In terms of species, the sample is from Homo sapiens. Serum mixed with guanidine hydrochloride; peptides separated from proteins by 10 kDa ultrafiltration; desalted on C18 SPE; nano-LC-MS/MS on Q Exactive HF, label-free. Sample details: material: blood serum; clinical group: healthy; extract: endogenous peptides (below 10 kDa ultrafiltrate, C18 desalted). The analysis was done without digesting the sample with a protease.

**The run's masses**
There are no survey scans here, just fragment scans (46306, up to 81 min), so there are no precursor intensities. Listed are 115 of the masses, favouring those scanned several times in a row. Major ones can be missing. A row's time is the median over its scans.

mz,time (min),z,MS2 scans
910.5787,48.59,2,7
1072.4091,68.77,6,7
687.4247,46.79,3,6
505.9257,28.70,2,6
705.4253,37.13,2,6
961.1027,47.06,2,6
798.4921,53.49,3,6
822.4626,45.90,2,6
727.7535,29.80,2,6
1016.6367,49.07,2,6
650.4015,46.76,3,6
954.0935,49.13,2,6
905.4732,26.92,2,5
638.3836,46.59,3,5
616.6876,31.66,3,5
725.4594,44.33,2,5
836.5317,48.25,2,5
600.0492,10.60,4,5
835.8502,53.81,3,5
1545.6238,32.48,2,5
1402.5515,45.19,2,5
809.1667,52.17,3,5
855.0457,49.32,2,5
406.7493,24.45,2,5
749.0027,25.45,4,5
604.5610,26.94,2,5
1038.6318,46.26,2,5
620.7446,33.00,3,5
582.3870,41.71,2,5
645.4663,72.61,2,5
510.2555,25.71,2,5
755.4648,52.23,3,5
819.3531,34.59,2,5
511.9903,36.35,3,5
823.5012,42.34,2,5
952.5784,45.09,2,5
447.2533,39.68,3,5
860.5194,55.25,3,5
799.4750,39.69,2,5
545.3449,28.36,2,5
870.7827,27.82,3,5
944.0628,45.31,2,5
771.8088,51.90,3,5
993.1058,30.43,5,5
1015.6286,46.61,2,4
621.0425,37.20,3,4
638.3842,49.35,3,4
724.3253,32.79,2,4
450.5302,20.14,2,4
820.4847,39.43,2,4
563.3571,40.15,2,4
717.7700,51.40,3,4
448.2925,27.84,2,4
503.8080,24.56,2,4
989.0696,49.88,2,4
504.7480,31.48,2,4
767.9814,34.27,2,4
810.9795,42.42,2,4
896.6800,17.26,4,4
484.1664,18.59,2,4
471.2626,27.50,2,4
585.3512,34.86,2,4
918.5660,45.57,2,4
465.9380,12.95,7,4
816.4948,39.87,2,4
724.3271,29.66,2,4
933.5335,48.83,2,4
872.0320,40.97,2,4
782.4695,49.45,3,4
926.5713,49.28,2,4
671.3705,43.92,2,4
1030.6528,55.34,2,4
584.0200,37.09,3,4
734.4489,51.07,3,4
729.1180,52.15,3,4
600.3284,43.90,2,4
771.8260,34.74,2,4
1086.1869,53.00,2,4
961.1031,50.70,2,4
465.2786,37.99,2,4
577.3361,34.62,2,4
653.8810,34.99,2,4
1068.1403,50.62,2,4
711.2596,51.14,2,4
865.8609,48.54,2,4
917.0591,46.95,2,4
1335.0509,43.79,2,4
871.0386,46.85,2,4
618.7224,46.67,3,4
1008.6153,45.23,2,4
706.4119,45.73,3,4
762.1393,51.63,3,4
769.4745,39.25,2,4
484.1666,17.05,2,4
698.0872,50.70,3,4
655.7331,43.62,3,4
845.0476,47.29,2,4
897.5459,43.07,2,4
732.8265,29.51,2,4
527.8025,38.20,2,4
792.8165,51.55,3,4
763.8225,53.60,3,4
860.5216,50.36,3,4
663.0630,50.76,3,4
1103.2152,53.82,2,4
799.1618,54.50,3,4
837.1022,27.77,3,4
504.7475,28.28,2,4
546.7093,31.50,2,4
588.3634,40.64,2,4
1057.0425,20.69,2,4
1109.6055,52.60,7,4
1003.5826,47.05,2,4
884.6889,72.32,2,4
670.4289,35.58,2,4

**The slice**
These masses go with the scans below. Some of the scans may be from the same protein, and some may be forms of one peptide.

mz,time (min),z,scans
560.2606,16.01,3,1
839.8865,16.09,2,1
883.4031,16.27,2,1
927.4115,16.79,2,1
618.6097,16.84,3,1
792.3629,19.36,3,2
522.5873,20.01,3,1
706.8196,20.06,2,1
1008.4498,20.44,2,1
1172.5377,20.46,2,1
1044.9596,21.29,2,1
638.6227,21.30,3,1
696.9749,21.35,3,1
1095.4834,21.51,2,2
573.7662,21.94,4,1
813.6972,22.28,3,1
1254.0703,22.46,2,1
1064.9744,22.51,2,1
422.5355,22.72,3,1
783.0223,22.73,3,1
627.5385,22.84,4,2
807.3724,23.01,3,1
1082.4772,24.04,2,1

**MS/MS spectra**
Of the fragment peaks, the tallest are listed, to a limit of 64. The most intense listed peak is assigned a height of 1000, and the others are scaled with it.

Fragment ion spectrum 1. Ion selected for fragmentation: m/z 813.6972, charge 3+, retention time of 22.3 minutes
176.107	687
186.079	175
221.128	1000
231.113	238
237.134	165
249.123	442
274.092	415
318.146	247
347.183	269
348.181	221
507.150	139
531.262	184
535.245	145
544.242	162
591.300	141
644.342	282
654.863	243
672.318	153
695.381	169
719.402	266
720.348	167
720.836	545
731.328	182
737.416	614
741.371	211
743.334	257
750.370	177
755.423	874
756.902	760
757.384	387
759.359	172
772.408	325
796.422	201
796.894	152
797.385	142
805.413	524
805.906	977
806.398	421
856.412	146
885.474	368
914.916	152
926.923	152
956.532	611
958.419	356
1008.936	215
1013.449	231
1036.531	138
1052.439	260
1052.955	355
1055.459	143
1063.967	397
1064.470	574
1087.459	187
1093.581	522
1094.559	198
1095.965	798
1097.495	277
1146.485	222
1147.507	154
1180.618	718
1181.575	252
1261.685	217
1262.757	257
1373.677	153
Marked peaks:
ion	m/z
y4	544.242
y5 +K	672.318
y6 +S	759.359
y15^2	914.916
y16^2 +S	958.419
y17^2 +T	1008.936
y18^2 +S	1052.439
y19^2 +S	1095.965
y20^2 +T	1146.485
b2 +FT	249.123
y6-H2O	741.371
y19-CH4SO^2	1063.967
y19-NH3^2	1087.459
b2-H2O	231.113
b3-H2O	318.146
b19-H2O^2	1064.470
a2	221.128
y18^2 iso1	1052.955
Candidate: FTSSTSYNRGDSTFESKSYKM[+15.9949]
Estimated confidence: strong
Next best: n/a

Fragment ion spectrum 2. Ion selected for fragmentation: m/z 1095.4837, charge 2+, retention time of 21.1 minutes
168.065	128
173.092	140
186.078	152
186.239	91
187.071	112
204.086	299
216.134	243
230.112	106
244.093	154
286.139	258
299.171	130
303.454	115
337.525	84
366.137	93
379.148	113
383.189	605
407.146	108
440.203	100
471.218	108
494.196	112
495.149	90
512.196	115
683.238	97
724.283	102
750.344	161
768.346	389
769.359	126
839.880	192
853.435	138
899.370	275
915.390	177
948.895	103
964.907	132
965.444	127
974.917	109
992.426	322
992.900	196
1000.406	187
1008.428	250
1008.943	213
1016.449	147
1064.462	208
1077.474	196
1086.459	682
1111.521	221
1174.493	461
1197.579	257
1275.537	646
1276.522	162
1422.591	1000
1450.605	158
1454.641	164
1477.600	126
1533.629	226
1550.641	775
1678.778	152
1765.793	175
Marked peaks:
ion	m/z
y4	379.148
y8	899.370
y9 +T	1000.406
y11 +SS	1174.493
y12 +T	1275.537
y13 +F	1422.591
y14 +Q	1550.641
y15 +K	1678.778
y15^2	839.880
y16 +S	1765.793
y17^2 +Y	964.907
y18^2 +S	1008.428
b5	512.196
b7 +KQ	768.346
b8 +F	915.390
b9 +T	1016.449
b18^2	992.426
y14-NH3	1533.629
b3-H2O	244.093
b4-H2O	407.146
b5-H2O	494.196
b7-H2O	750.344
prec-H2O^2	1086.459
int(SK)	216.134
b7 iso1	769.359
y18^2 iso1	1008.943
y12 iso1	1276.522
Candidate: SSSYSKQFTSSTSYNRGDST
Estimated confidence: very strong
Next best: n/a

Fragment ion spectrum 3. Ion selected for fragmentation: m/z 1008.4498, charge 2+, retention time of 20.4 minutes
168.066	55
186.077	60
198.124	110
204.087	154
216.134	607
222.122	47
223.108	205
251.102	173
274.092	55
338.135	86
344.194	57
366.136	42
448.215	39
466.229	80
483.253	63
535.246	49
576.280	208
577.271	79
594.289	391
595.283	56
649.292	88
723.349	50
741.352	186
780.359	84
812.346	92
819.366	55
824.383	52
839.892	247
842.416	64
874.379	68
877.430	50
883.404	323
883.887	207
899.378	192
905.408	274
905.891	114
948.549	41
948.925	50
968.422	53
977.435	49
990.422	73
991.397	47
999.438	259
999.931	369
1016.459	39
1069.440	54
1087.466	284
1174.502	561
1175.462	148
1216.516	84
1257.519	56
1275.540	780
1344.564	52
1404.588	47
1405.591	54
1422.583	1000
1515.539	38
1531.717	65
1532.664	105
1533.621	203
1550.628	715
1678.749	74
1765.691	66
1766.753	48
Compared with scan 2, the neutral mass is about 174.07 Da lighter. Shared peaks include that scan's y8, y11, y12, y13, y14, y15 and y15^2. Shifted by that mass, divided by the ion's charge: that scan's b5 to 338.135 (b3 here), b7 to 594.289 (b5 here), b18^2 to 905.408 (b16^2 here).
Marked peaks:
ion	m/z
y5	535.246
y6 +N	649.292
y7 +Y	812.346
y8 +S	899.378
y10 +ST	1087.466
y11 +S	1174.502
y12 +T	1275.540
y13 +F	1422.583
y14 +Q	1550.628
y15 +K	1678.749
y15^2	839.892
y16^2 +S	883.404
b2 +SY	251.102
b3 +S	338.135
b4 +K	466.229
b5 +Q	594.289
b6 +F	741.352
b7 +T	842.416
b9 +SS	1016.459
b14^2	819.366
b16^2 +GD	905.408
b17^2 +S	948.925
y10-H2O	1069.440
y12-H2O	1257.519
y13-H2O	1404.588
y13-NH3	1405.591
y14-H2O	1532.664
y14-NH3	1533.621
y16-H2O^2	874.379
b4-H2O	448.215
b5-H2O	576.280
b5-NH3	577.271
b6-H2O	723.349
b7-H2O	824.383
a2	223.108
prec-H2O^2	999.438
prec-NH3^2	999.931
int(SK-H2O)	198.124
int(SK)	216.134
int(SKQ)	344.194
b5 iso1	595.283
Candidate: SYSKQFTSSTSYNRGDST
Estimated confidence: very strong
Next best: n/a

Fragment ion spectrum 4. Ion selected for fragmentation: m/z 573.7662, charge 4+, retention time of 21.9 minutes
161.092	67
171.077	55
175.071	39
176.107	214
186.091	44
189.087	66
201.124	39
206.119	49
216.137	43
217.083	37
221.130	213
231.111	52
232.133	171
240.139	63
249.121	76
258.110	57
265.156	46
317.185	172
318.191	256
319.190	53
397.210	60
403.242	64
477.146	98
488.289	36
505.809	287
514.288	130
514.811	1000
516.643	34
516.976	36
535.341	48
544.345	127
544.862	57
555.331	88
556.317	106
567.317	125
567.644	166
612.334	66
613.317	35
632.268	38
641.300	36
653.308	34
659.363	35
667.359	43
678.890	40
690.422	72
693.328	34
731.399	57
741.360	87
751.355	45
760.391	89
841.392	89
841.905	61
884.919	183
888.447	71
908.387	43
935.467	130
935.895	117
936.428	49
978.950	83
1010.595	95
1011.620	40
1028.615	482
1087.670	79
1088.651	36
Against scan 1, the neutral mass is about 147.03 Da lighter. Shared peaks include that scan's b2. Shifted by that mass, divided by the ion's charge: that scan's y4 to 397.210 (y3 here), y6 to 612.334 (y5 here), y15^2 to 841.392 (y14^2 here), y16^2 to 884.919 (y15^2 here).
Marked peaks:
ion	m/z
y3 +SYK	397.210
y5 +SK	612.334
y6 +E	741.360
y7 +F	888.447
y14^2	841.392
y15^2 +S	884.919
y17^2 +ST	978.950
b2 +FT	249.121
y13-NH3^2	751.355
b2-H2O	231.111
a2	221.130
y14^2 iso1	841.905
Candidate: FTSSTSYNRGDSTFESKSYK
Estimated confidence: strong
Next best: n/a

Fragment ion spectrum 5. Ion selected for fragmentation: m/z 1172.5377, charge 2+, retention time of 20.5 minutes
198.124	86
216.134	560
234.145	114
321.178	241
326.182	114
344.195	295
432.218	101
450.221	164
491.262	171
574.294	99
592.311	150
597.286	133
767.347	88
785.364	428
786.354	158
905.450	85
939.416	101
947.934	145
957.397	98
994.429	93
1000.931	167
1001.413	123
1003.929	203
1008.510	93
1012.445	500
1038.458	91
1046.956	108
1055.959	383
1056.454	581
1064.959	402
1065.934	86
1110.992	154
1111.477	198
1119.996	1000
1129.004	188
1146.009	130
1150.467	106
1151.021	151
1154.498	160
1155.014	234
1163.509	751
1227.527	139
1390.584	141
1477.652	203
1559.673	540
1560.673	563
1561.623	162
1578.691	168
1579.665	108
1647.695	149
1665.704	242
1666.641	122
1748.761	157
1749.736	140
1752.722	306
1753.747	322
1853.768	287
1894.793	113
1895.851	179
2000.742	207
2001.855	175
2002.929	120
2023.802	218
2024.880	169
Marked peaks:
ion	m/z
y2 +KS	234.145
y3 +S	321.178
y4 +E	450.221
y5 +F	597.286
y7 +ST	785.364
y9 +GD	957.397
y11 +NR	1227.527
y12 +Y	1390.584
y13 +S	1477.652
y14 +T	1578.691
y15 +S	1665.704
y16 +S	1752.722
y17 +T	1853.768
y18^2 +F	1000.931
y19^2 +Q	1064.959
y20^2 +K	1129.004
b2 +SK	216.134
b3 +Q	344.195
b4 +F	491.262
b5 +T	592.311
b14	1559.673
b17 +STF	1894.793
b17^2	947.934
b18 +E	2023.802
b18^2	1012.445
b19^2 +S	1055.959
b20^2 +K	1119.996
y4-H2O	432.218
y7-H2O	767.347
y9-H2O	939.416
y14-H2O	1560.673
y14-NH3	1561.623
y15-H2O	1647.695
y19-NH3^2	1056.454
b2-H2O	198.124
b3-H2O	326.182
b5-H2O	574.294
b18-NH3^2	1003.929
b19-H2O^2	1046.956
b20-H2O^2	1110.992
b20-NH3^2	1111.477
prec-H2O^2	1163.509
y7 iso1	786.354
y16 iso1	1753.747
Candidate: SKQFTSSTSYNRGDSTFESKS
Estimated confidence: very strong
Next best: n/a

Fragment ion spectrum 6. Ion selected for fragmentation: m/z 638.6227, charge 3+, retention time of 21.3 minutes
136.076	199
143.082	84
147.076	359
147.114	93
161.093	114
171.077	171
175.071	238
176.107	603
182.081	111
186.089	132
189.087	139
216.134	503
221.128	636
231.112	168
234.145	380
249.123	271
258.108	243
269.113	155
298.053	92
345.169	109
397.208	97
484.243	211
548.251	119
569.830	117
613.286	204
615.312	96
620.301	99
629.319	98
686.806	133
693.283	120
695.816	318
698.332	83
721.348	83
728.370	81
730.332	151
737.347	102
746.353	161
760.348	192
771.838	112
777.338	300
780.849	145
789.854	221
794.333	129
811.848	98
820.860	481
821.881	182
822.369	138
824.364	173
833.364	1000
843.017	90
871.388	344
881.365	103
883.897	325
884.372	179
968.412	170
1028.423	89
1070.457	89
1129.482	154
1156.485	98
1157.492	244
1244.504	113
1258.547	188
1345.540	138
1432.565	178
Compared with scan 4, the neutral mass is about 378.19 Da lighter. Shared peaks include that scan's b2. Shifted by that mass, divided by the ion's charge: scan 4's y5 to 234.145 (y2 here), y15^2 to 695.816 (y12^2 here), y17^2 to 789.854 (y14^2 here).
Marked peaks:
ion	m/z
y1 +K	147.114
y2 +S	234.145
y6	698.332
y12^2	695.816
y13^2 +T	746.353
y14^2 +S	789.854
y15^2 +S	833.364
y16^2 +T	883.897
b2 +FT	249.123
b16^2	884.372
y2-H2O	216.134
y3-H2O	345.169
y12-H2O^2	686.806
y13-H2O^2	737.347
y14-H2O^2	780.849
y15-H2O^2	824.364
b2-H2O	231.112
a2	221.128
int(SS-CO)	147.076
int(TS-CO)	161.093
int(TS-H2O)	171.077
int(SS)	175.071
int(TS)	189.087
imm(Y)	136.076
Candidate: FTSSTSYNRGDSTFESK
Estimated confidence: very strong
Next best: n/a

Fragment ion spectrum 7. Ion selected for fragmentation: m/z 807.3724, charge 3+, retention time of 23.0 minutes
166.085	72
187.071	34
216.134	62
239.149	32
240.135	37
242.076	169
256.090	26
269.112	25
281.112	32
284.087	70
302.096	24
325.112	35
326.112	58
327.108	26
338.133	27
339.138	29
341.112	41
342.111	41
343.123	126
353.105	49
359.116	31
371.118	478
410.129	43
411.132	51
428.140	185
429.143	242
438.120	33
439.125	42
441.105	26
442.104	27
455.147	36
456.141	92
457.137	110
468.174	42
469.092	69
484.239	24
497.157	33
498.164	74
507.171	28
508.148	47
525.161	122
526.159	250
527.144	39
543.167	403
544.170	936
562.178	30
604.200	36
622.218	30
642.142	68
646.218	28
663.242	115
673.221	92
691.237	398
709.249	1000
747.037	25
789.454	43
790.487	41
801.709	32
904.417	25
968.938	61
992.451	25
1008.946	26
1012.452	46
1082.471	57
Marked peaks:
ion	m/z
y2 +SY	269.112
y4 +SK	484.239
y18^2	1008.946
y19^2 +F	1082.471
b16^2	904.417
b17^2 +E	968.938
b18^2 +S	1012.452
b2-H2O	239.149
b2-NH3	240.135
prec-NH3^3	801.709
Candidate: KQFTSSTSYNRGDSTFESKSY
Estimated confidence: strong
Next best: n/a

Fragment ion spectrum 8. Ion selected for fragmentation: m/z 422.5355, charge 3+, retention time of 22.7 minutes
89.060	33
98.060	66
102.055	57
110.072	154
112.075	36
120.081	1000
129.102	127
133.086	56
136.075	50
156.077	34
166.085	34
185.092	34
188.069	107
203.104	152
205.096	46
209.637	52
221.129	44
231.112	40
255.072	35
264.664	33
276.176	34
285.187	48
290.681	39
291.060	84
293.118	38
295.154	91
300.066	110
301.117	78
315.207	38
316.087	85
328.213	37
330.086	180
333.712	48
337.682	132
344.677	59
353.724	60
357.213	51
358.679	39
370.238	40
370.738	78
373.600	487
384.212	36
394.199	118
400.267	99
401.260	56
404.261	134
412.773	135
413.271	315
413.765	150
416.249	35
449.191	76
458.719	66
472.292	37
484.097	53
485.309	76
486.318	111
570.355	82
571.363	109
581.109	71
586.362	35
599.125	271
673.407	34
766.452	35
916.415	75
Marked peaks:
ion	m/z
y2 +PS	203.104
b4	449.191
b7^2 +PGI	358.679
b8^2 +A	394.199
b9^2 +E	458.719
y2-H2O	185.092
imm(E)	102.055
imm(H)	110.072
imm(F)	120.081
Candidate: SSHHPGIAEFPS
Estimated confidence: strong
Next best: n/a

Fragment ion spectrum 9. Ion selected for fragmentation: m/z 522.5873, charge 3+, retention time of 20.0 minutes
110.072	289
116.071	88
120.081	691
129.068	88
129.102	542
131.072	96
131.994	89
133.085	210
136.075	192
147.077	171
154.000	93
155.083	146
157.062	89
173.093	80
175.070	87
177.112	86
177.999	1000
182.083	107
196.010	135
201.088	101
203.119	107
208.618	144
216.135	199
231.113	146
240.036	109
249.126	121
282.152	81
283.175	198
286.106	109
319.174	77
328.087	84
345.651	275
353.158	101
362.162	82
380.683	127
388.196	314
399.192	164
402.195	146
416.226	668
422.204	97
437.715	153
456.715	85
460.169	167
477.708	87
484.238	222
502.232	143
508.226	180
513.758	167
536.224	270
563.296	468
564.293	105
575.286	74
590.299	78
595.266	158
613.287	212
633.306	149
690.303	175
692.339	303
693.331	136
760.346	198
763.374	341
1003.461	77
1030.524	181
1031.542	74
Marked peaks:
ion	m/z
y3 +SRG	319.174
y4 +P	416.226
y4^2	208.618
y5 +F	563.296
y5^2	282.152
y6 +E	692.339
y7 +A	763.374
y10 +PGI	1030.524
b2 +SS	175.070
b5 +SHH	536.224
b7 +PG	690.303
b7^2	345.651
b8^2 +I	402.195
b9^2 +A	437.715
b10 +E	1003.461
b10^2	502.232
y4-NH3	399.192
y11-H2O^2	575.286
b2-H2O	157.062
a2	147.077
a5	508.226
int(PG)	155.083
int(AE-CO)	173.093
int(AE)	201.088
int(SHH)	362.162
imm(H)	110.072
imm(F)	120.081
y5 iso1	564.293
y6 iso1	693.331
y10 iso1	1031.542
Candidate: SSSHHPGIAEFPSRG
Estimated confidence: very strong
Next best: n/a

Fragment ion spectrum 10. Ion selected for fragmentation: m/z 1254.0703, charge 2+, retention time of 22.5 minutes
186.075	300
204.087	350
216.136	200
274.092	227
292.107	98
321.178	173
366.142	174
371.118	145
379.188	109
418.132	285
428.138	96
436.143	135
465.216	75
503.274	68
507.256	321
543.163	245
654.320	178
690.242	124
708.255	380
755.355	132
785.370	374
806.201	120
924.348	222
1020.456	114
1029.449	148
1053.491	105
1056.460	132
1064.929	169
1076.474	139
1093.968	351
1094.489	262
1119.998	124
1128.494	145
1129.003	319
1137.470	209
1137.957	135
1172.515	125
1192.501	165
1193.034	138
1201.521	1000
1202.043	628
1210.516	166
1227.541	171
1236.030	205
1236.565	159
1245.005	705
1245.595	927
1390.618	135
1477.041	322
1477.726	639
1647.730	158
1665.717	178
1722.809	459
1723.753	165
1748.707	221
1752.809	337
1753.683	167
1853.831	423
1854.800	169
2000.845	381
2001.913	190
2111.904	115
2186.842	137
Relative to scan 5, the neutral mass is about 163.07 Da heavier. Recurring here: that scan's y3, y7, y11, y15 and y20^2. Moved by the same mass, divided by the ion's charge: that scan's b2 to 379.188 (b3 here), b3 to 507.256 (b4 here), b4 to 654.320 (b5 here), b17^2 to 1029.449 (b18^2 here), b18^2 to 1093.968 (b19^2 here).
Marked peaks:
ion	m/z
y3 +SKS	321.178
y7	785.370
y11	1227.541
y12 +Y	1390.618
y15 +STS	1665.717
y16 +S	1752.809
y17 +T	1853.831
y18 +F	2000.845
y19^2 +Q	1064.929
y20^2 +K	1129.003
y21^2 +S	1172.515
b3 +YSK	379.188
b4 +Q	507.256
b5 +F	654.320
b6 +T	755.355
b15	1722.809
b18^2 +STF	1029.449
b19^2 +E	1093.968
b20^2 +S	1137.470
b21^2 +K	1201.521
y2-H2O	216.136
y11-NH3	1210.516
y15-H2O	1647.730
y19-NH3	2111.904
y19-NH3^2	1056.460
y20-H2O^2	1119.998
b18-H2O^2	1020.456
b20-H2O^2	1128.494
b21-H2O^2	1192.501
b21-NH3^2	1193.034
prec-H2O^2	1245.005
prec-NH3^2	1245.595
b20^2 iso1	1137.957
Candidate: YSKQFTSSTSYNRGDSTFESKS
Estimated confidence: very strong
Next best: n/a

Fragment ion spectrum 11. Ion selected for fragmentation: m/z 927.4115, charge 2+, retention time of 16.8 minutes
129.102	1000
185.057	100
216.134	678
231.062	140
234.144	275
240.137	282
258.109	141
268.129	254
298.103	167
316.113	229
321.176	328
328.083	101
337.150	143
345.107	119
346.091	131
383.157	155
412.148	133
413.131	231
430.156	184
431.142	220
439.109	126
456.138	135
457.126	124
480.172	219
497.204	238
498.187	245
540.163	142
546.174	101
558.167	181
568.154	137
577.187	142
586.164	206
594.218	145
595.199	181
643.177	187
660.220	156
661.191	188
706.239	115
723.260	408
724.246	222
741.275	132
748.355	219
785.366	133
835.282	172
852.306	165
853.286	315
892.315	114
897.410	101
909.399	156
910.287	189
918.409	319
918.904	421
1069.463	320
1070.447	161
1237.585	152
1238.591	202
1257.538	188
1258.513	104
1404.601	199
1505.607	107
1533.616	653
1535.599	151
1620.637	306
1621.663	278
Against scan 5, this peptide measures about 490.25 Da lighter. Shared peaks include that scan's y2, y3 and y7.
Marked peaks:
ion	m/z
y2 +KS	234.144
y3 +S	321.176
y7	785.366
b8	897.410
b10 +GD	1069.463
b12 +ST	1257.538
b13 +F	1404.601
b14 +E	1533.616
b15 +S	1620.637
y2-H2O	216.134
b3-H2O	258.109
prec-H2O^2	918.409
prec-NH3^2	918.904
b15 iso1	1621.663
Candidate: TSSTSYNRGDSTFESKS
Estimated confidence: strong
Next best: n/a

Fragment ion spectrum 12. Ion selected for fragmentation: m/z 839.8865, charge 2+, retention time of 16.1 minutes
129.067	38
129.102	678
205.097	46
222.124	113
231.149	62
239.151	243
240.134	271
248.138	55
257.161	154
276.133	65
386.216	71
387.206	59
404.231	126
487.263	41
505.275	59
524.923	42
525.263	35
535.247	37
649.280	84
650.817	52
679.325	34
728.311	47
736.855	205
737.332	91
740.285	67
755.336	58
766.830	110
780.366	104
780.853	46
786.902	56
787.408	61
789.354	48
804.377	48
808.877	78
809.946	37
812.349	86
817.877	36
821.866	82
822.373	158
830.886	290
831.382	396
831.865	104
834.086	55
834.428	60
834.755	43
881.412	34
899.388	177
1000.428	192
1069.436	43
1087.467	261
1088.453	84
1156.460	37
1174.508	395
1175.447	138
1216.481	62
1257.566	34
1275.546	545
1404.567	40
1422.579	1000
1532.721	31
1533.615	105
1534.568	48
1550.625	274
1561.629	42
Relative to scan 3, this peptide measures about 337.13 Da lighter. Recurring here: that scan's y6, y7, y8, y10, y11, y12, y13 and y14. Moved by the same mass, divided by the ion's charge: that scan's b5 to 257.161 (b2 here), b6 to 404.231 (b3 here), b9 to 679.325 (b6 here), b14^2 to 650.817 (b11^2 here), b16^2 to 736.855 (b13^2 here).
Marked peaks:
ion	m/z
y5	535.247
y6 +N	649.280
y7 +Y	812.349
y8 +S	899.388
y9 +T	1000.428
y10 +S	1087.467
y11 +S	1174.508
y12 +T	1275.546
y13 +F	1422.579
y14 +Q	1550.625
b2 +KQ	257.161
b3 +F	404.231
b4 +T	505.275
b6 +SS	679.325
b7 +T	780.366
b11^2	650.817
b13^2 +GD	736.855
y10-H2O	1069.436
y11-H2O	1156.460
y12-H2O	1257.566
y13-H2O	1404.567
y14-NH3	1533.615
y14-H2O^2	766.830
b2-H2O	239.151
b2-NH3	240.134
b3-H2O	386.216
b3-NH3	387.206
b4-H2O	487.263
b13-NH3^2	728.311
prec-H2O^2	830.886
prec-NH3^2	831.382
int(QF-CO)	248.138
int(QF)	276.133
y10 iso1	1088.453
Candidate: KQFTSSTSYNRGDST
Estimated confidence: very strong
Next best: n/a

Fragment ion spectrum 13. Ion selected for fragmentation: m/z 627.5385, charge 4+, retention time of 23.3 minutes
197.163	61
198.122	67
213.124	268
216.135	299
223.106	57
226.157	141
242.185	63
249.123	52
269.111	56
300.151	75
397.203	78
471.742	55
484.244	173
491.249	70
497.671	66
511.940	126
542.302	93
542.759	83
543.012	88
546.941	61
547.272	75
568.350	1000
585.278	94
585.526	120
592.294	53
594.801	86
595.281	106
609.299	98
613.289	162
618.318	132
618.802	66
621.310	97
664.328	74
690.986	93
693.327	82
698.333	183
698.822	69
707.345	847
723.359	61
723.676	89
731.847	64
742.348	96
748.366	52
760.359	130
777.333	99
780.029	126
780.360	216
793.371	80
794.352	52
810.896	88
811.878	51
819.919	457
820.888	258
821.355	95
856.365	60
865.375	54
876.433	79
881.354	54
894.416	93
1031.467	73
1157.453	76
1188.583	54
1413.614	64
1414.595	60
Against scan 5, the neutral mass is about 163.06 Da heavier. Shared peaks include that scan's b2 and b4. Shifted by that mass: scan 5's y2 to 397.203 (y3 here), y3 to 484.244 (y4 here), y4 to 613.289 (y5 here), y5 to 760.359 (y6 here).
Marked peaks:
ion	m/z
y2 +SY	269.111
y3 +K	397.203
y4 +S	484.244
y5 +E	613.289
y6 +F	760.359
y13^2	777.333
y14^2 +S	820.888
b2 +SK	216.135
b4 +QF	491.249
b5 +T	592.294
b14^2	780.360
y5-H2O	595.281
y6-H2O	742.348
y14-H2O^2	811.878
b2-H2O	198.122
b7-H2O	748.366
b16-H2O^2	865.375
Candidate: SKQFTSSTSYNRGDSTFESKSY
Estimated confidence: very strong
Next best: n/a

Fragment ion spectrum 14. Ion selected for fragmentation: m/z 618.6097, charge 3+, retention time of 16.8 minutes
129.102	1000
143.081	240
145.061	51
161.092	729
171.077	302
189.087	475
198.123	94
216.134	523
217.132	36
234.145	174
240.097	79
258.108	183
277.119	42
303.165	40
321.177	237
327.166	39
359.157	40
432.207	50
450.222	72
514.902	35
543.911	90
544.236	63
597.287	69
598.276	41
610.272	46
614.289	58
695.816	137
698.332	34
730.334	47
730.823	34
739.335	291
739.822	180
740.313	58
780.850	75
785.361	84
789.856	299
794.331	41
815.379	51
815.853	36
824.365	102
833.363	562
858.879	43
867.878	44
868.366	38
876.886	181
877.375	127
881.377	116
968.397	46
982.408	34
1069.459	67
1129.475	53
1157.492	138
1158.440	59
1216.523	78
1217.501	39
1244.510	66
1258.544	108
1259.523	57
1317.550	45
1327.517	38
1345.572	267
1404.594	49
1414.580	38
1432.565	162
The same neutral mass as scan 11, in a different charge state and at about the same time. Shared peaks include scan 11's b10, b13, y2, y3 and y7.
Marked peaks:
ion	m/z
y2 +KS	234.145
y3 +S	321.177
y3^2	161.092
y4 +E	450.222
y5 +F	597.287
y6 +T	698.332
y7 +S	785.361
y11^2	614.289
y12^2 +Y	695.816
y13^2 +S	739.335
y14^2 +T	789.856
y15^2 +S	833.363
y16^2 +S	876.886
b2 +TS	189.087
b10	1069.459
b13 +STF	1404.594
y2-H2O	216.134
y3-H2O	303.165
y4-H2O	432.207
y13-H2O^2	730.334
y13-NH3^2	730.823
y14-H2O^2	780.850
y15-H2O^2	824.365
y16-H2O^2	867.878
y16-NH3^2	868.366
b2-H2O	171.077
b3-H2O	258.108
b4-H2O	359.157
int(FE)	277.119
y16^2 iso1	877.375
Candidate: TSSTSYNRGDSTFESKS
Estimated confidence: very strong
Next best: n/a

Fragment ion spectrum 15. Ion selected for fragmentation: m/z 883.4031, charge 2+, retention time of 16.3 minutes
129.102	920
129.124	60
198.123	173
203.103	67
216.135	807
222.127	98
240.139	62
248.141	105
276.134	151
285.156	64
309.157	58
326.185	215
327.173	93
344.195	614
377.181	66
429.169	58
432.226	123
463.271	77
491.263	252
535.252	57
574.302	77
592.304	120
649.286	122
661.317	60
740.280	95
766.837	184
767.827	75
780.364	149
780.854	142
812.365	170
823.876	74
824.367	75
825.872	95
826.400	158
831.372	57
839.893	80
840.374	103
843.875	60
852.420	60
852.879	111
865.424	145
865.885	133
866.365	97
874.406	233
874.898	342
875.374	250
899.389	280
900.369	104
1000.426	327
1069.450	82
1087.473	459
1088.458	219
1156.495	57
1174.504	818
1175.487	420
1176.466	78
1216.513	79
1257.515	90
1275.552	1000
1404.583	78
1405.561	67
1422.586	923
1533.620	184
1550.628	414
Relative to scan 12, this peptide measures about 87.03 Da heavier. The peaks in common include scan 12's y5, y6, y7, y8, y9, y10, y11 and y12. Moved by the same mass, divided by the ion's charge: scan 12's b2 to 344.195 (b3 here), b3 to 491.263 (b4 here), b4 to 592.304 (b5 here), b13^2 to 780.364 (b14^2 here).
Marked peaks:
ion	m/z
y5	535.252
y6 +N	649.286
y7 +Y	812.365
y8 +S	899.389
y9 +T	1000.426
y10 +S	1087.473
y11 +S	1174.504
y12 +T	1275.552
y15^2 +KQF	839.893
b2 +SK	216.135
b3 +Q	344.195
b4 +F	491.263
b5 +T	592.304
b14^2	780.364
b15^2 +S	823.876
y10-H2O	1069.450
y11-H2O	1156.495
y12-H2O	1257.515
y13-H2O	1404.583
y14-H2O^2	766.837
y15-NH3^2	831.372
b2-H2O	198.123
b3-H2O	326.185
b3-NH3	327.173
b5-H2O	574.302
a4	463.271
prec-H2O^2	874.406
prec-NH3^2	874.898
int(QF-CO)	248.141
int(QF)	276.134
int(QFT)	377.181
b14^2 iso1	780.854
b15^2 iso1	824.367
y10 iso1	1088.458
Candidate: SKQFTSSTSYNRGDST
Estimated confidence: very strong
Next best: n/a

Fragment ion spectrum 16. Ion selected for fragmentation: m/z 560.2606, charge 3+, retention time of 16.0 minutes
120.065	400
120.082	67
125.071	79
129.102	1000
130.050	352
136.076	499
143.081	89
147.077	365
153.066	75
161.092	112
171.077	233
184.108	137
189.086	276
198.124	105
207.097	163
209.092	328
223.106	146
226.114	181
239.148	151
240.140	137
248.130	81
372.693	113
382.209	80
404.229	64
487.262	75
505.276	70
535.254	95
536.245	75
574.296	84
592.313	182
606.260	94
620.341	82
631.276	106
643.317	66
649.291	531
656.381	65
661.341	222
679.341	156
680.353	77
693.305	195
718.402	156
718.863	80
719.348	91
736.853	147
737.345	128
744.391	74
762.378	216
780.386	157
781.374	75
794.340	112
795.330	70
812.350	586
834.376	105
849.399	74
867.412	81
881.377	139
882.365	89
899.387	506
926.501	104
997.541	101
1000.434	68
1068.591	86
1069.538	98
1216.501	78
Same neutral mass as scan 12, at another charge and at about the same time. Shared peaks include scan 12's b4, b6, b13^2, y5, y6, y7, y8 and y9.
Marked peaks:
ion	m/z
y1 +T	120.065
y2 +S	207.097
y5 +RGD	535.254
y6 +N	649.291
y7 +Y	812.350
y8 +S	899.387
y9 +T	1000.434
b3 +KQF	404.229
b4 +T	505.276
b5 +S	592.313
b6 +S	679.341
b7 +T	780.386
b8 +S	867.412
b13^2	736.853
y2-H2O	189.086
y6-H2O	631.276
y7-H2O	794.340
y7-NH3	795.330
y8-H2O	881.377
y8-NH3	882.365
b2-H2O	239.148
b4-H2O	487.262
b5-H2O	574.296
b6-H2O	661.341
b7-H2O	762.378
b8-H2O	849.399
imm(Y)	136.076
b6 iso1	680.353
b13^2 iso1	737.345
Candidate: KQFTSSTSYNRGDST
Estimated confidence: very strong
Next best: n/a

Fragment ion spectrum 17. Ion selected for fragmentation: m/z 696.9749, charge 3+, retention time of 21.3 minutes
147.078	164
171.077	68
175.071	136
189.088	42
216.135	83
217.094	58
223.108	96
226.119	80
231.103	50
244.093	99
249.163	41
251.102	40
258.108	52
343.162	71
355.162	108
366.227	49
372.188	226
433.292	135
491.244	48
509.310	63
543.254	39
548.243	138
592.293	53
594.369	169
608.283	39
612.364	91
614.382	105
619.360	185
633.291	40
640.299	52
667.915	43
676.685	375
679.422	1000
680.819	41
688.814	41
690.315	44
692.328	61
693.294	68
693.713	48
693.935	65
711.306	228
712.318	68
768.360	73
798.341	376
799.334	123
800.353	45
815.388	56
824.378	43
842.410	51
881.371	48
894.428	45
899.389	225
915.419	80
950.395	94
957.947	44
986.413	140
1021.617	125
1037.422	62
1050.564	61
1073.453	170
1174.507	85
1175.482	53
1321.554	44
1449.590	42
Compared with scan 2, this peptide measures about 101.05 Da lighter. Recurring here: scan 2's b7. Moved by the same mass: that scan's b9 to 915.419 (b8 here), y11 to 1073.453 (y10 here), y12 to 1174.507 (y11 here), y13 to 1321.554 (y12 here), y14 to 1449.590 (y13 here).
Marked peaks:
ion	m/z
y5	548.243
y6 +Y	711.306
y7 +S	798.341
y8 +T	899.389
y9 +S	986.413
y10 +S	1073.453
y11 +T	1174.507
y12 +F	1321.554
y13 +Q	1449.590
y17^2	957.947
b2 +SS	175.071
b6	640.299
b7 +Q	768.360
b8 +F	915.419
y6-H2O	693.294
y8-H2O	881.371
y15-NH3^2	824.378
b3-H2O	244.093
b10-H2O^2	543.254
b13-H2O^2	680.819
a2	147.078
int(YNRG)	491.244
y6 iso1	712.318
y7 iso1	799.334
Candidate: SSSYSKQFTSSTSYNRGDS
Estimated confidence: very strong
Next best: n/a

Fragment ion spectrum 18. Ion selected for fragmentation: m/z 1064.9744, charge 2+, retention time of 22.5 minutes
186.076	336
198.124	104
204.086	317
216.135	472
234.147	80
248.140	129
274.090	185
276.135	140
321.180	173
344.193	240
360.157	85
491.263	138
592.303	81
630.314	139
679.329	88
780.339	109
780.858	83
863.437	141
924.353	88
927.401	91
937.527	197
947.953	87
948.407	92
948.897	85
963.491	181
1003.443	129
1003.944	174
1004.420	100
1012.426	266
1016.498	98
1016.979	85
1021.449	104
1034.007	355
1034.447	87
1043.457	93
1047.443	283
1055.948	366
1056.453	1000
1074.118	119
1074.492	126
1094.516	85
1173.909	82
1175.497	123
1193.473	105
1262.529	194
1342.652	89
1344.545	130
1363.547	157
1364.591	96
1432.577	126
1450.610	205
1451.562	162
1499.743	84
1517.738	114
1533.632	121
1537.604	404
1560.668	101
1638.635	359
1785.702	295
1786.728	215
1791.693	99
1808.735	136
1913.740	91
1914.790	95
Compared with scan 5, this peptide measures about 215.13 Da lighter. Recurring here: scan 5's b2, b3, b4, b5 and b17^2. Moved by the same mass, divided by the ion's charge: scan 5's y13 to 1262.529 (y11 here), y14 to 1363.547 (y12 here), y16 to 1537.604 (y14 here), y17 to 1638.635 (y15 here), y20^2 to 1021.449 (y18^2 here).
Marked peaks:
ion	m/z
y9	1012.426
y10 +Y	1175.497
y11 +S	1262.529
y12 +T	1363.547
y13 +S	1450.610
y14 +S	1537.604
y15 +T	1638.635
y16 +F	1785.702
y17 +Q	1913.740
y18^2 +K	1021.449
b2 +SK	216.135
b3 +Q	344.193
b4 +F	491.263
b5 +T	592.303
b6 +S	679.329
b14^2	780.339
b17^2 +STF	947.953
y13-H2O	1432.577
y17-H2O^2	948.407
y17-NH3^2	948.897
b2-H2O	198.124
b18-H2O^2	1003.443
b18-NH3^2	1003.944
prec-H2O^2	1055.948
prec-NH3^2	1056.453
int(QF-CO)	248.140
int(QF)	276.135
y16 iso1	1786.728
Candidate: SKQFTSSTSYNRGDSTFES
Estimated confidence: very strong
Next best: n/a

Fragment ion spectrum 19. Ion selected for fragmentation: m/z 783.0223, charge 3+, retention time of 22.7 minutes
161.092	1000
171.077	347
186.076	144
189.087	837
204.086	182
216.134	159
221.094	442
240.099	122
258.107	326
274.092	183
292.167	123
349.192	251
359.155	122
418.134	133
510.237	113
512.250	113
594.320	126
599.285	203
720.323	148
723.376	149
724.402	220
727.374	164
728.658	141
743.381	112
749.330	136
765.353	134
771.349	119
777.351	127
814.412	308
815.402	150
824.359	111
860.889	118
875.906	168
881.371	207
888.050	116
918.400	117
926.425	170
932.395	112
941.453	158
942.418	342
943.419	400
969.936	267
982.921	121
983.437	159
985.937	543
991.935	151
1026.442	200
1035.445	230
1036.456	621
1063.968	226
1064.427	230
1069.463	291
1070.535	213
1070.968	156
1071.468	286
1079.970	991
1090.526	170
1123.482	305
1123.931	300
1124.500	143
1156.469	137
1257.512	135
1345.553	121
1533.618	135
Relative to scan 11, the neutral mass is about 493.24 Da heavier. Shared peaks include scan 11's b10, b12 and b14. Moved by the same mass: that scan's y2 to 727.374 (y6 here), y3 to 814.412 (y7 here).
Marked peaks:
ion	m/z
y2 +MA	221.094
y3 +K	349.192
y4 +Y	512.250
y5 +S	599.285
y6 +K	727.374
y7 +S	814.412
y8 +E	943.419
y9 +F	1090.526
y15^2	860.889
y16^2 +Y	942.418
y17^2 +S	985.937
y18^2 +T	1036.456
y19^2 +S	1079.970
y19^3	720.323
y20^2 +S	1123.482
y20^3	749.330
b2 +TS	189.087
b10	1069.463
b11 +S	1156.469
b12 +T	1257.512
b14 +FE	1533.618
b17^2 +SKS	918.400
b19^2 +YK	1063.968
y8-NH3	926.425
y19-H2O^2	1070.968
y19-NH3^2	1071.468
b2-H2O	171.077
b3-H2O	258.107
b4-H2O	359.155
a2	161.092
prec-NH3^3	777.351
int(SK)	216.134
int(YK)	292.167
int(SYKM)	510.237
y7 iso1	815.402
Candidate: TSSTSYNRGDSTFESKSYKMA
Estimated confidence: very strong
Next best: n/a

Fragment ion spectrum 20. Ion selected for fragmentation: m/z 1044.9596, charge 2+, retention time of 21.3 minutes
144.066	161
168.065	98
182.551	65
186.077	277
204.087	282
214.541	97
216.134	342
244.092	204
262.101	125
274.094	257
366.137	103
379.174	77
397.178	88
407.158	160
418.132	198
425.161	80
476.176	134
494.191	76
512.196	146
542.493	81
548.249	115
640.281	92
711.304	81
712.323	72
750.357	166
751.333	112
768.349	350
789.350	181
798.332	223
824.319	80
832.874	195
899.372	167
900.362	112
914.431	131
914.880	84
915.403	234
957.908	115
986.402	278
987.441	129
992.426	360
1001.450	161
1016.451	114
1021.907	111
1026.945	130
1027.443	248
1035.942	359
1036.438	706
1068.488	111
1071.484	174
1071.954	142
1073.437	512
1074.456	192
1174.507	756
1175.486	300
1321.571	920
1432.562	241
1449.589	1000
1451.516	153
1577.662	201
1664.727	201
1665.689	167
Same neutral mass as scan 17, at another charge and at about the same time. Recurring here: that scan's y6, y7, y8, y9, y10, y11, y12 and y13.
Marked peaks:
ion	m/z
y5	548.249
y6 +Y	711.304
y7 +S	798.332
y8 +T	899.372
y9 +S	986.402
y10 +S	1073.437
y11 +T	1174.507
y12 +F	1321.571
y13 +Q	1449.589
y14 +K	1577.662
y14^2	789.350
y15 +S	1664.727
y15^2	832.874
y16^2 +Y	914.431
y17^2 +S	957.908
y18^2 +S	1001.450
b3 +SSS	262.101
b4 +Y	425.161
b5 +S	512.196
b6 +K	640.281
b7 +Q	768.349
b8 +F	915.403
b9 +T	1016.451
b18^2	992.426
y13-NH3	1432.562
b3-H2O	244.092
b4-H2O	407.158
b5-H2O	494.191
b7-H2O	750.357
b7-NH3	751.333
prec-H2O^2	1035.942
prec-NH3^2	1036.438
int(SK)	216.134
y8 iso1	900.362
y10 iso1	1074.456
Candidate: SSSYSKQFTSSTSYNRGDS
Estimated confidence: very strong
Next best: n/a

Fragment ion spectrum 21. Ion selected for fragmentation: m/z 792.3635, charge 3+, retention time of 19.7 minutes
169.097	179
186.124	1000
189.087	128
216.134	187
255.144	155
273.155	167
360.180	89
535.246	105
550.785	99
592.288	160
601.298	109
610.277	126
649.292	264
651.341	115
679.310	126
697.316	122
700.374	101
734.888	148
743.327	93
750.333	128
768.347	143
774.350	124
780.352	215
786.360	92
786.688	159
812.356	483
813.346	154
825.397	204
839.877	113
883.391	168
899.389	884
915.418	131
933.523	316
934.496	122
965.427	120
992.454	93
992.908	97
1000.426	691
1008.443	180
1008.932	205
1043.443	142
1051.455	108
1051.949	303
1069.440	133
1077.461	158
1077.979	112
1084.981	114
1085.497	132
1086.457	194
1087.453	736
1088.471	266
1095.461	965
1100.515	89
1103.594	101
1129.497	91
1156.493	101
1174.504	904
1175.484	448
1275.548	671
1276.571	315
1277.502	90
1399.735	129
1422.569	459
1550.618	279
Against scan 2, this peptide measures about 185.12 Da heavier. Recurring here: scan 2's y8, y9, y11, y12, y13, y14, y15^2 and y18^2. Shifted by that mass, divided by the ion's charge: scan 2's b5 to 697.316 (b7 here), b8 to 1100.515 (b10 here), b18^2 to 1084.981 (b20^2 here).
Marked peaks:
ion	m/z
y5	535.246
y6 +N	649.292
y7 +Y	812.356
y8 +S	899.389
y9 +T	1000.426
y10 +S	1087.453
y11 +S	1174.504
y12 +T	1275.548
y13 +F	1422.569
y14 +Q	1550.618
y15^2 +K	839.877
y16^2 +S	883.391
y18^2 +SY	1008.443
y19^2 +S	1051.949
y20^2 +S	1095.461
b2 +GK	186.124
b3 +S	273.155
b4 +S	360.180
b6 +SY	610.277
b7 +S	697.316
b8 +K	825.397
b10 +QF	1100.515
b10^2	550.785
b11^2 +T	601.298
b20^2	1084.981
y2-H2O	189.087
y10-H2O	1069.440
y11-H2O	1156.493
y19-NH3^2	1043.443
y20-H2O^2	1086.457
b2-NH3	169.097
b3-H2O	255.144
b6-H2O	592.288
b7-H2O	679.310
prec-H2O^3	786.360
prec-NH3^3	786.688
int(KS)	216.134
y7 iso1	813.346
y18^2 iso1	1008.932
b20^2 iso1	1085.497
y10 iso1	1088.471
y12 iso1	1276.571
Candidate: GKSSSYSKQFTSSTSYNRGDST
Estimated confidence: very strong
Next best: n/a

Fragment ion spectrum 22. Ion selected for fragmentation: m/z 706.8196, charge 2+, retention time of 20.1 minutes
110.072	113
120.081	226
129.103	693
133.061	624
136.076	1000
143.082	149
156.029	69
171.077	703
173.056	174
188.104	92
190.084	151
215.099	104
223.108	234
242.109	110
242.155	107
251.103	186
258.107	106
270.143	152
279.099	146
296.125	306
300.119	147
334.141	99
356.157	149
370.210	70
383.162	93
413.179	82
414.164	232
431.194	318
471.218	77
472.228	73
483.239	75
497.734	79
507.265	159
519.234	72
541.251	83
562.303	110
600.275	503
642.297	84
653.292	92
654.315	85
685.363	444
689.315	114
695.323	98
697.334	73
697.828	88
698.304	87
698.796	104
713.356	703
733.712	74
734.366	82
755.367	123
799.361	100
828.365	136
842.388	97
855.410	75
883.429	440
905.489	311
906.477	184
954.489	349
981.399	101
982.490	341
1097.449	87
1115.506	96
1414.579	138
Relative to scan 10, the neutral mass is about 1094.50 Da lighter. Shared peaks include scan 10's b4, b5 and b6. Shifted by that mass: that scan's y12 to 296.125 (y2 here).
Marked peaks:
ion	m/z
y1 +N	133.061
y2 +Y	296.125
y3 +S	383.162
b2 +YS	251.103
b4 +KQ	507.265
b5 +F	654.315
b6 +T	755.367
b7 +S	842.388
y2-NH3	279.099
b7-NH3^2	413.179
a2	223.108
prec-H2O^2	697.828
prec-NH3^2	698.304
imm(F)	120.081
imm(Y)	136.076
prec-NH3^2 iso1	698.796
Candidate: YSKQFTSSTSYN
Estimated confidence: very strong
Next best: n/a

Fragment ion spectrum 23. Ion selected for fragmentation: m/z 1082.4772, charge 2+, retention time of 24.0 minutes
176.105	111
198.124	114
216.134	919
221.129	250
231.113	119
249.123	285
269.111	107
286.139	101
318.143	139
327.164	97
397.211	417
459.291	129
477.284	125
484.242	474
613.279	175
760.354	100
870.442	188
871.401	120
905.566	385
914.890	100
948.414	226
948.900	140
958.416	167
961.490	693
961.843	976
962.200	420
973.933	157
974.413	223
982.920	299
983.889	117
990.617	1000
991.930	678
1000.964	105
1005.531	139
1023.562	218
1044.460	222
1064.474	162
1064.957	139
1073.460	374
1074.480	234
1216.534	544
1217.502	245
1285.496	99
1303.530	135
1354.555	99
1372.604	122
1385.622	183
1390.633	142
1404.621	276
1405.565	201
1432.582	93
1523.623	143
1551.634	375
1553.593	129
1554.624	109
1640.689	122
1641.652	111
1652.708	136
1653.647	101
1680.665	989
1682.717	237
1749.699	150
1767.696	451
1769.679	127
Compared with scan 4, the neutral mass is about 128.10 Da lighter. The peaks in common include scan 4's b2. Shifted by that mass, divided by the ion's charge: scan 4's y3 to 269.111 (y2 here), y5 to 484.242 (y4 here), y6 to 613.279 (y5 here), y7 to 760.354 (y6 here), y17^2 to 914.890 (y16^2 here).
Marked peaks:
ion	m/z
y2 +SY	269.111
y3 +K	397.211
y4 +S	484.242
y5 +E	613.279
y6 +F	760.354
y8 +ST	948.414
y12	1390.633
y14 +SY	1640.689
y15^2 +T	871.401
y16^2 +S	914.890
y17^2 +S	958.416
b2 +FT	249.123
b9	1044.460
b11 +GD	1216.534
b12 +S	1303.530
b13 +T	1404.621
b14 +F	1551.634
b15 +E	1680.665
b16 +S	1767.696
b18^2 +KS	991.930
y12-H2O	1372.604
b2-H2O	231.113
b3-H2O	318.143
b12-H2O	1285.496
b16-H2O	1749.699
b18-H2O^2	982.920
a2	221.129
a15	1652.708
prec-H2O^2	1073.460
int(SK-H2O)	198.124
int(SK)	216.134
Candidate: FTSSTSYNRGDSTFESKSY
Estimated confidence: very strong
Next best: n/a

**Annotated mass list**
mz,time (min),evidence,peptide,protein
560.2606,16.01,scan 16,KQFTSSTSYNRGDST,FGA
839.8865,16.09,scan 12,KQFTSSTSYNRGDST,FGA
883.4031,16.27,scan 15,SKQFTSSTSYNRGDST,FGA
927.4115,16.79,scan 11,TSSTSYNRGDSTFESKS,FGA
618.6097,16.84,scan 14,TSSTSYNRGDSTFESKS,FGA
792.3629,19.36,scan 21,GKSSSYSKQFTSSTSYNRGDST,FGA
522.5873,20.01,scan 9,SSSHHPGIAEFPSRG,FGA
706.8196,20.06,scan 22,YSKQFTSSTSYN,FGA
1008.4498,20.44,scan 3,SYSKQFTSSTSYNRGDST,FGA
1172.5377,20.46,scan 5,SKQFTSSTSYNRGDSTFESKS,FGA
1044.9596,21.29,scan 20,SSSYSKQFTSSTSYNRGDS,FGA
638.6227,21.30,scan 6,FTSSTSYNRGDSTFESK,FGA
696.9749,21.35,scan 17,SSSYSKQFTSSTSYNRGDS,FGA
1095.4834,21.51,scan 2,SSSYSKQFTSSTSYNRGDST,FGA
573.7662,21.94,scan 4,FTSSTSYNRGDSTFESKSYK,FGA
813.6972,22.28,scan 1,FTSSTSYNRGDSTFESKSYKM[+15.9949],FGA
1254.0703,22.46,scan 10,YSKQFTSSTSYNRGDSTFESKS,FGA
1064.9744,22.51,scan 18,SKQFTSSTSYNRGDSTFES,FGA
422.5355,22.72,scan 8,SSHHPGIAEFPS,FGA
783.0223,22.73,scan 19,TSSTSYNRGDSTFESKSYKMA,FGA
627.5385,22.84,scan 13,SKQFTSSTSYNRGDSTFESKSY,FGA
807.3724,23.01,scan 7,KQFTSSTSYNRGDSTFESKSY,FGA
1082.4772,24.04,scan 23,FTSSTSYNRGDSTFESKSY,FGA

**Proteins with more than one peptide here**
- Scans 1, 2, 3, 4, 5, 6, 7, 8, 9, 10, 11, 12, 13, 14, 15, 16, 17, 18, 19, 20, 21, 22 and 23: 20 peptides of Fibrinogen alpha chain (FGA, P02671). These scans cover residues 560-604 of its 866 residues.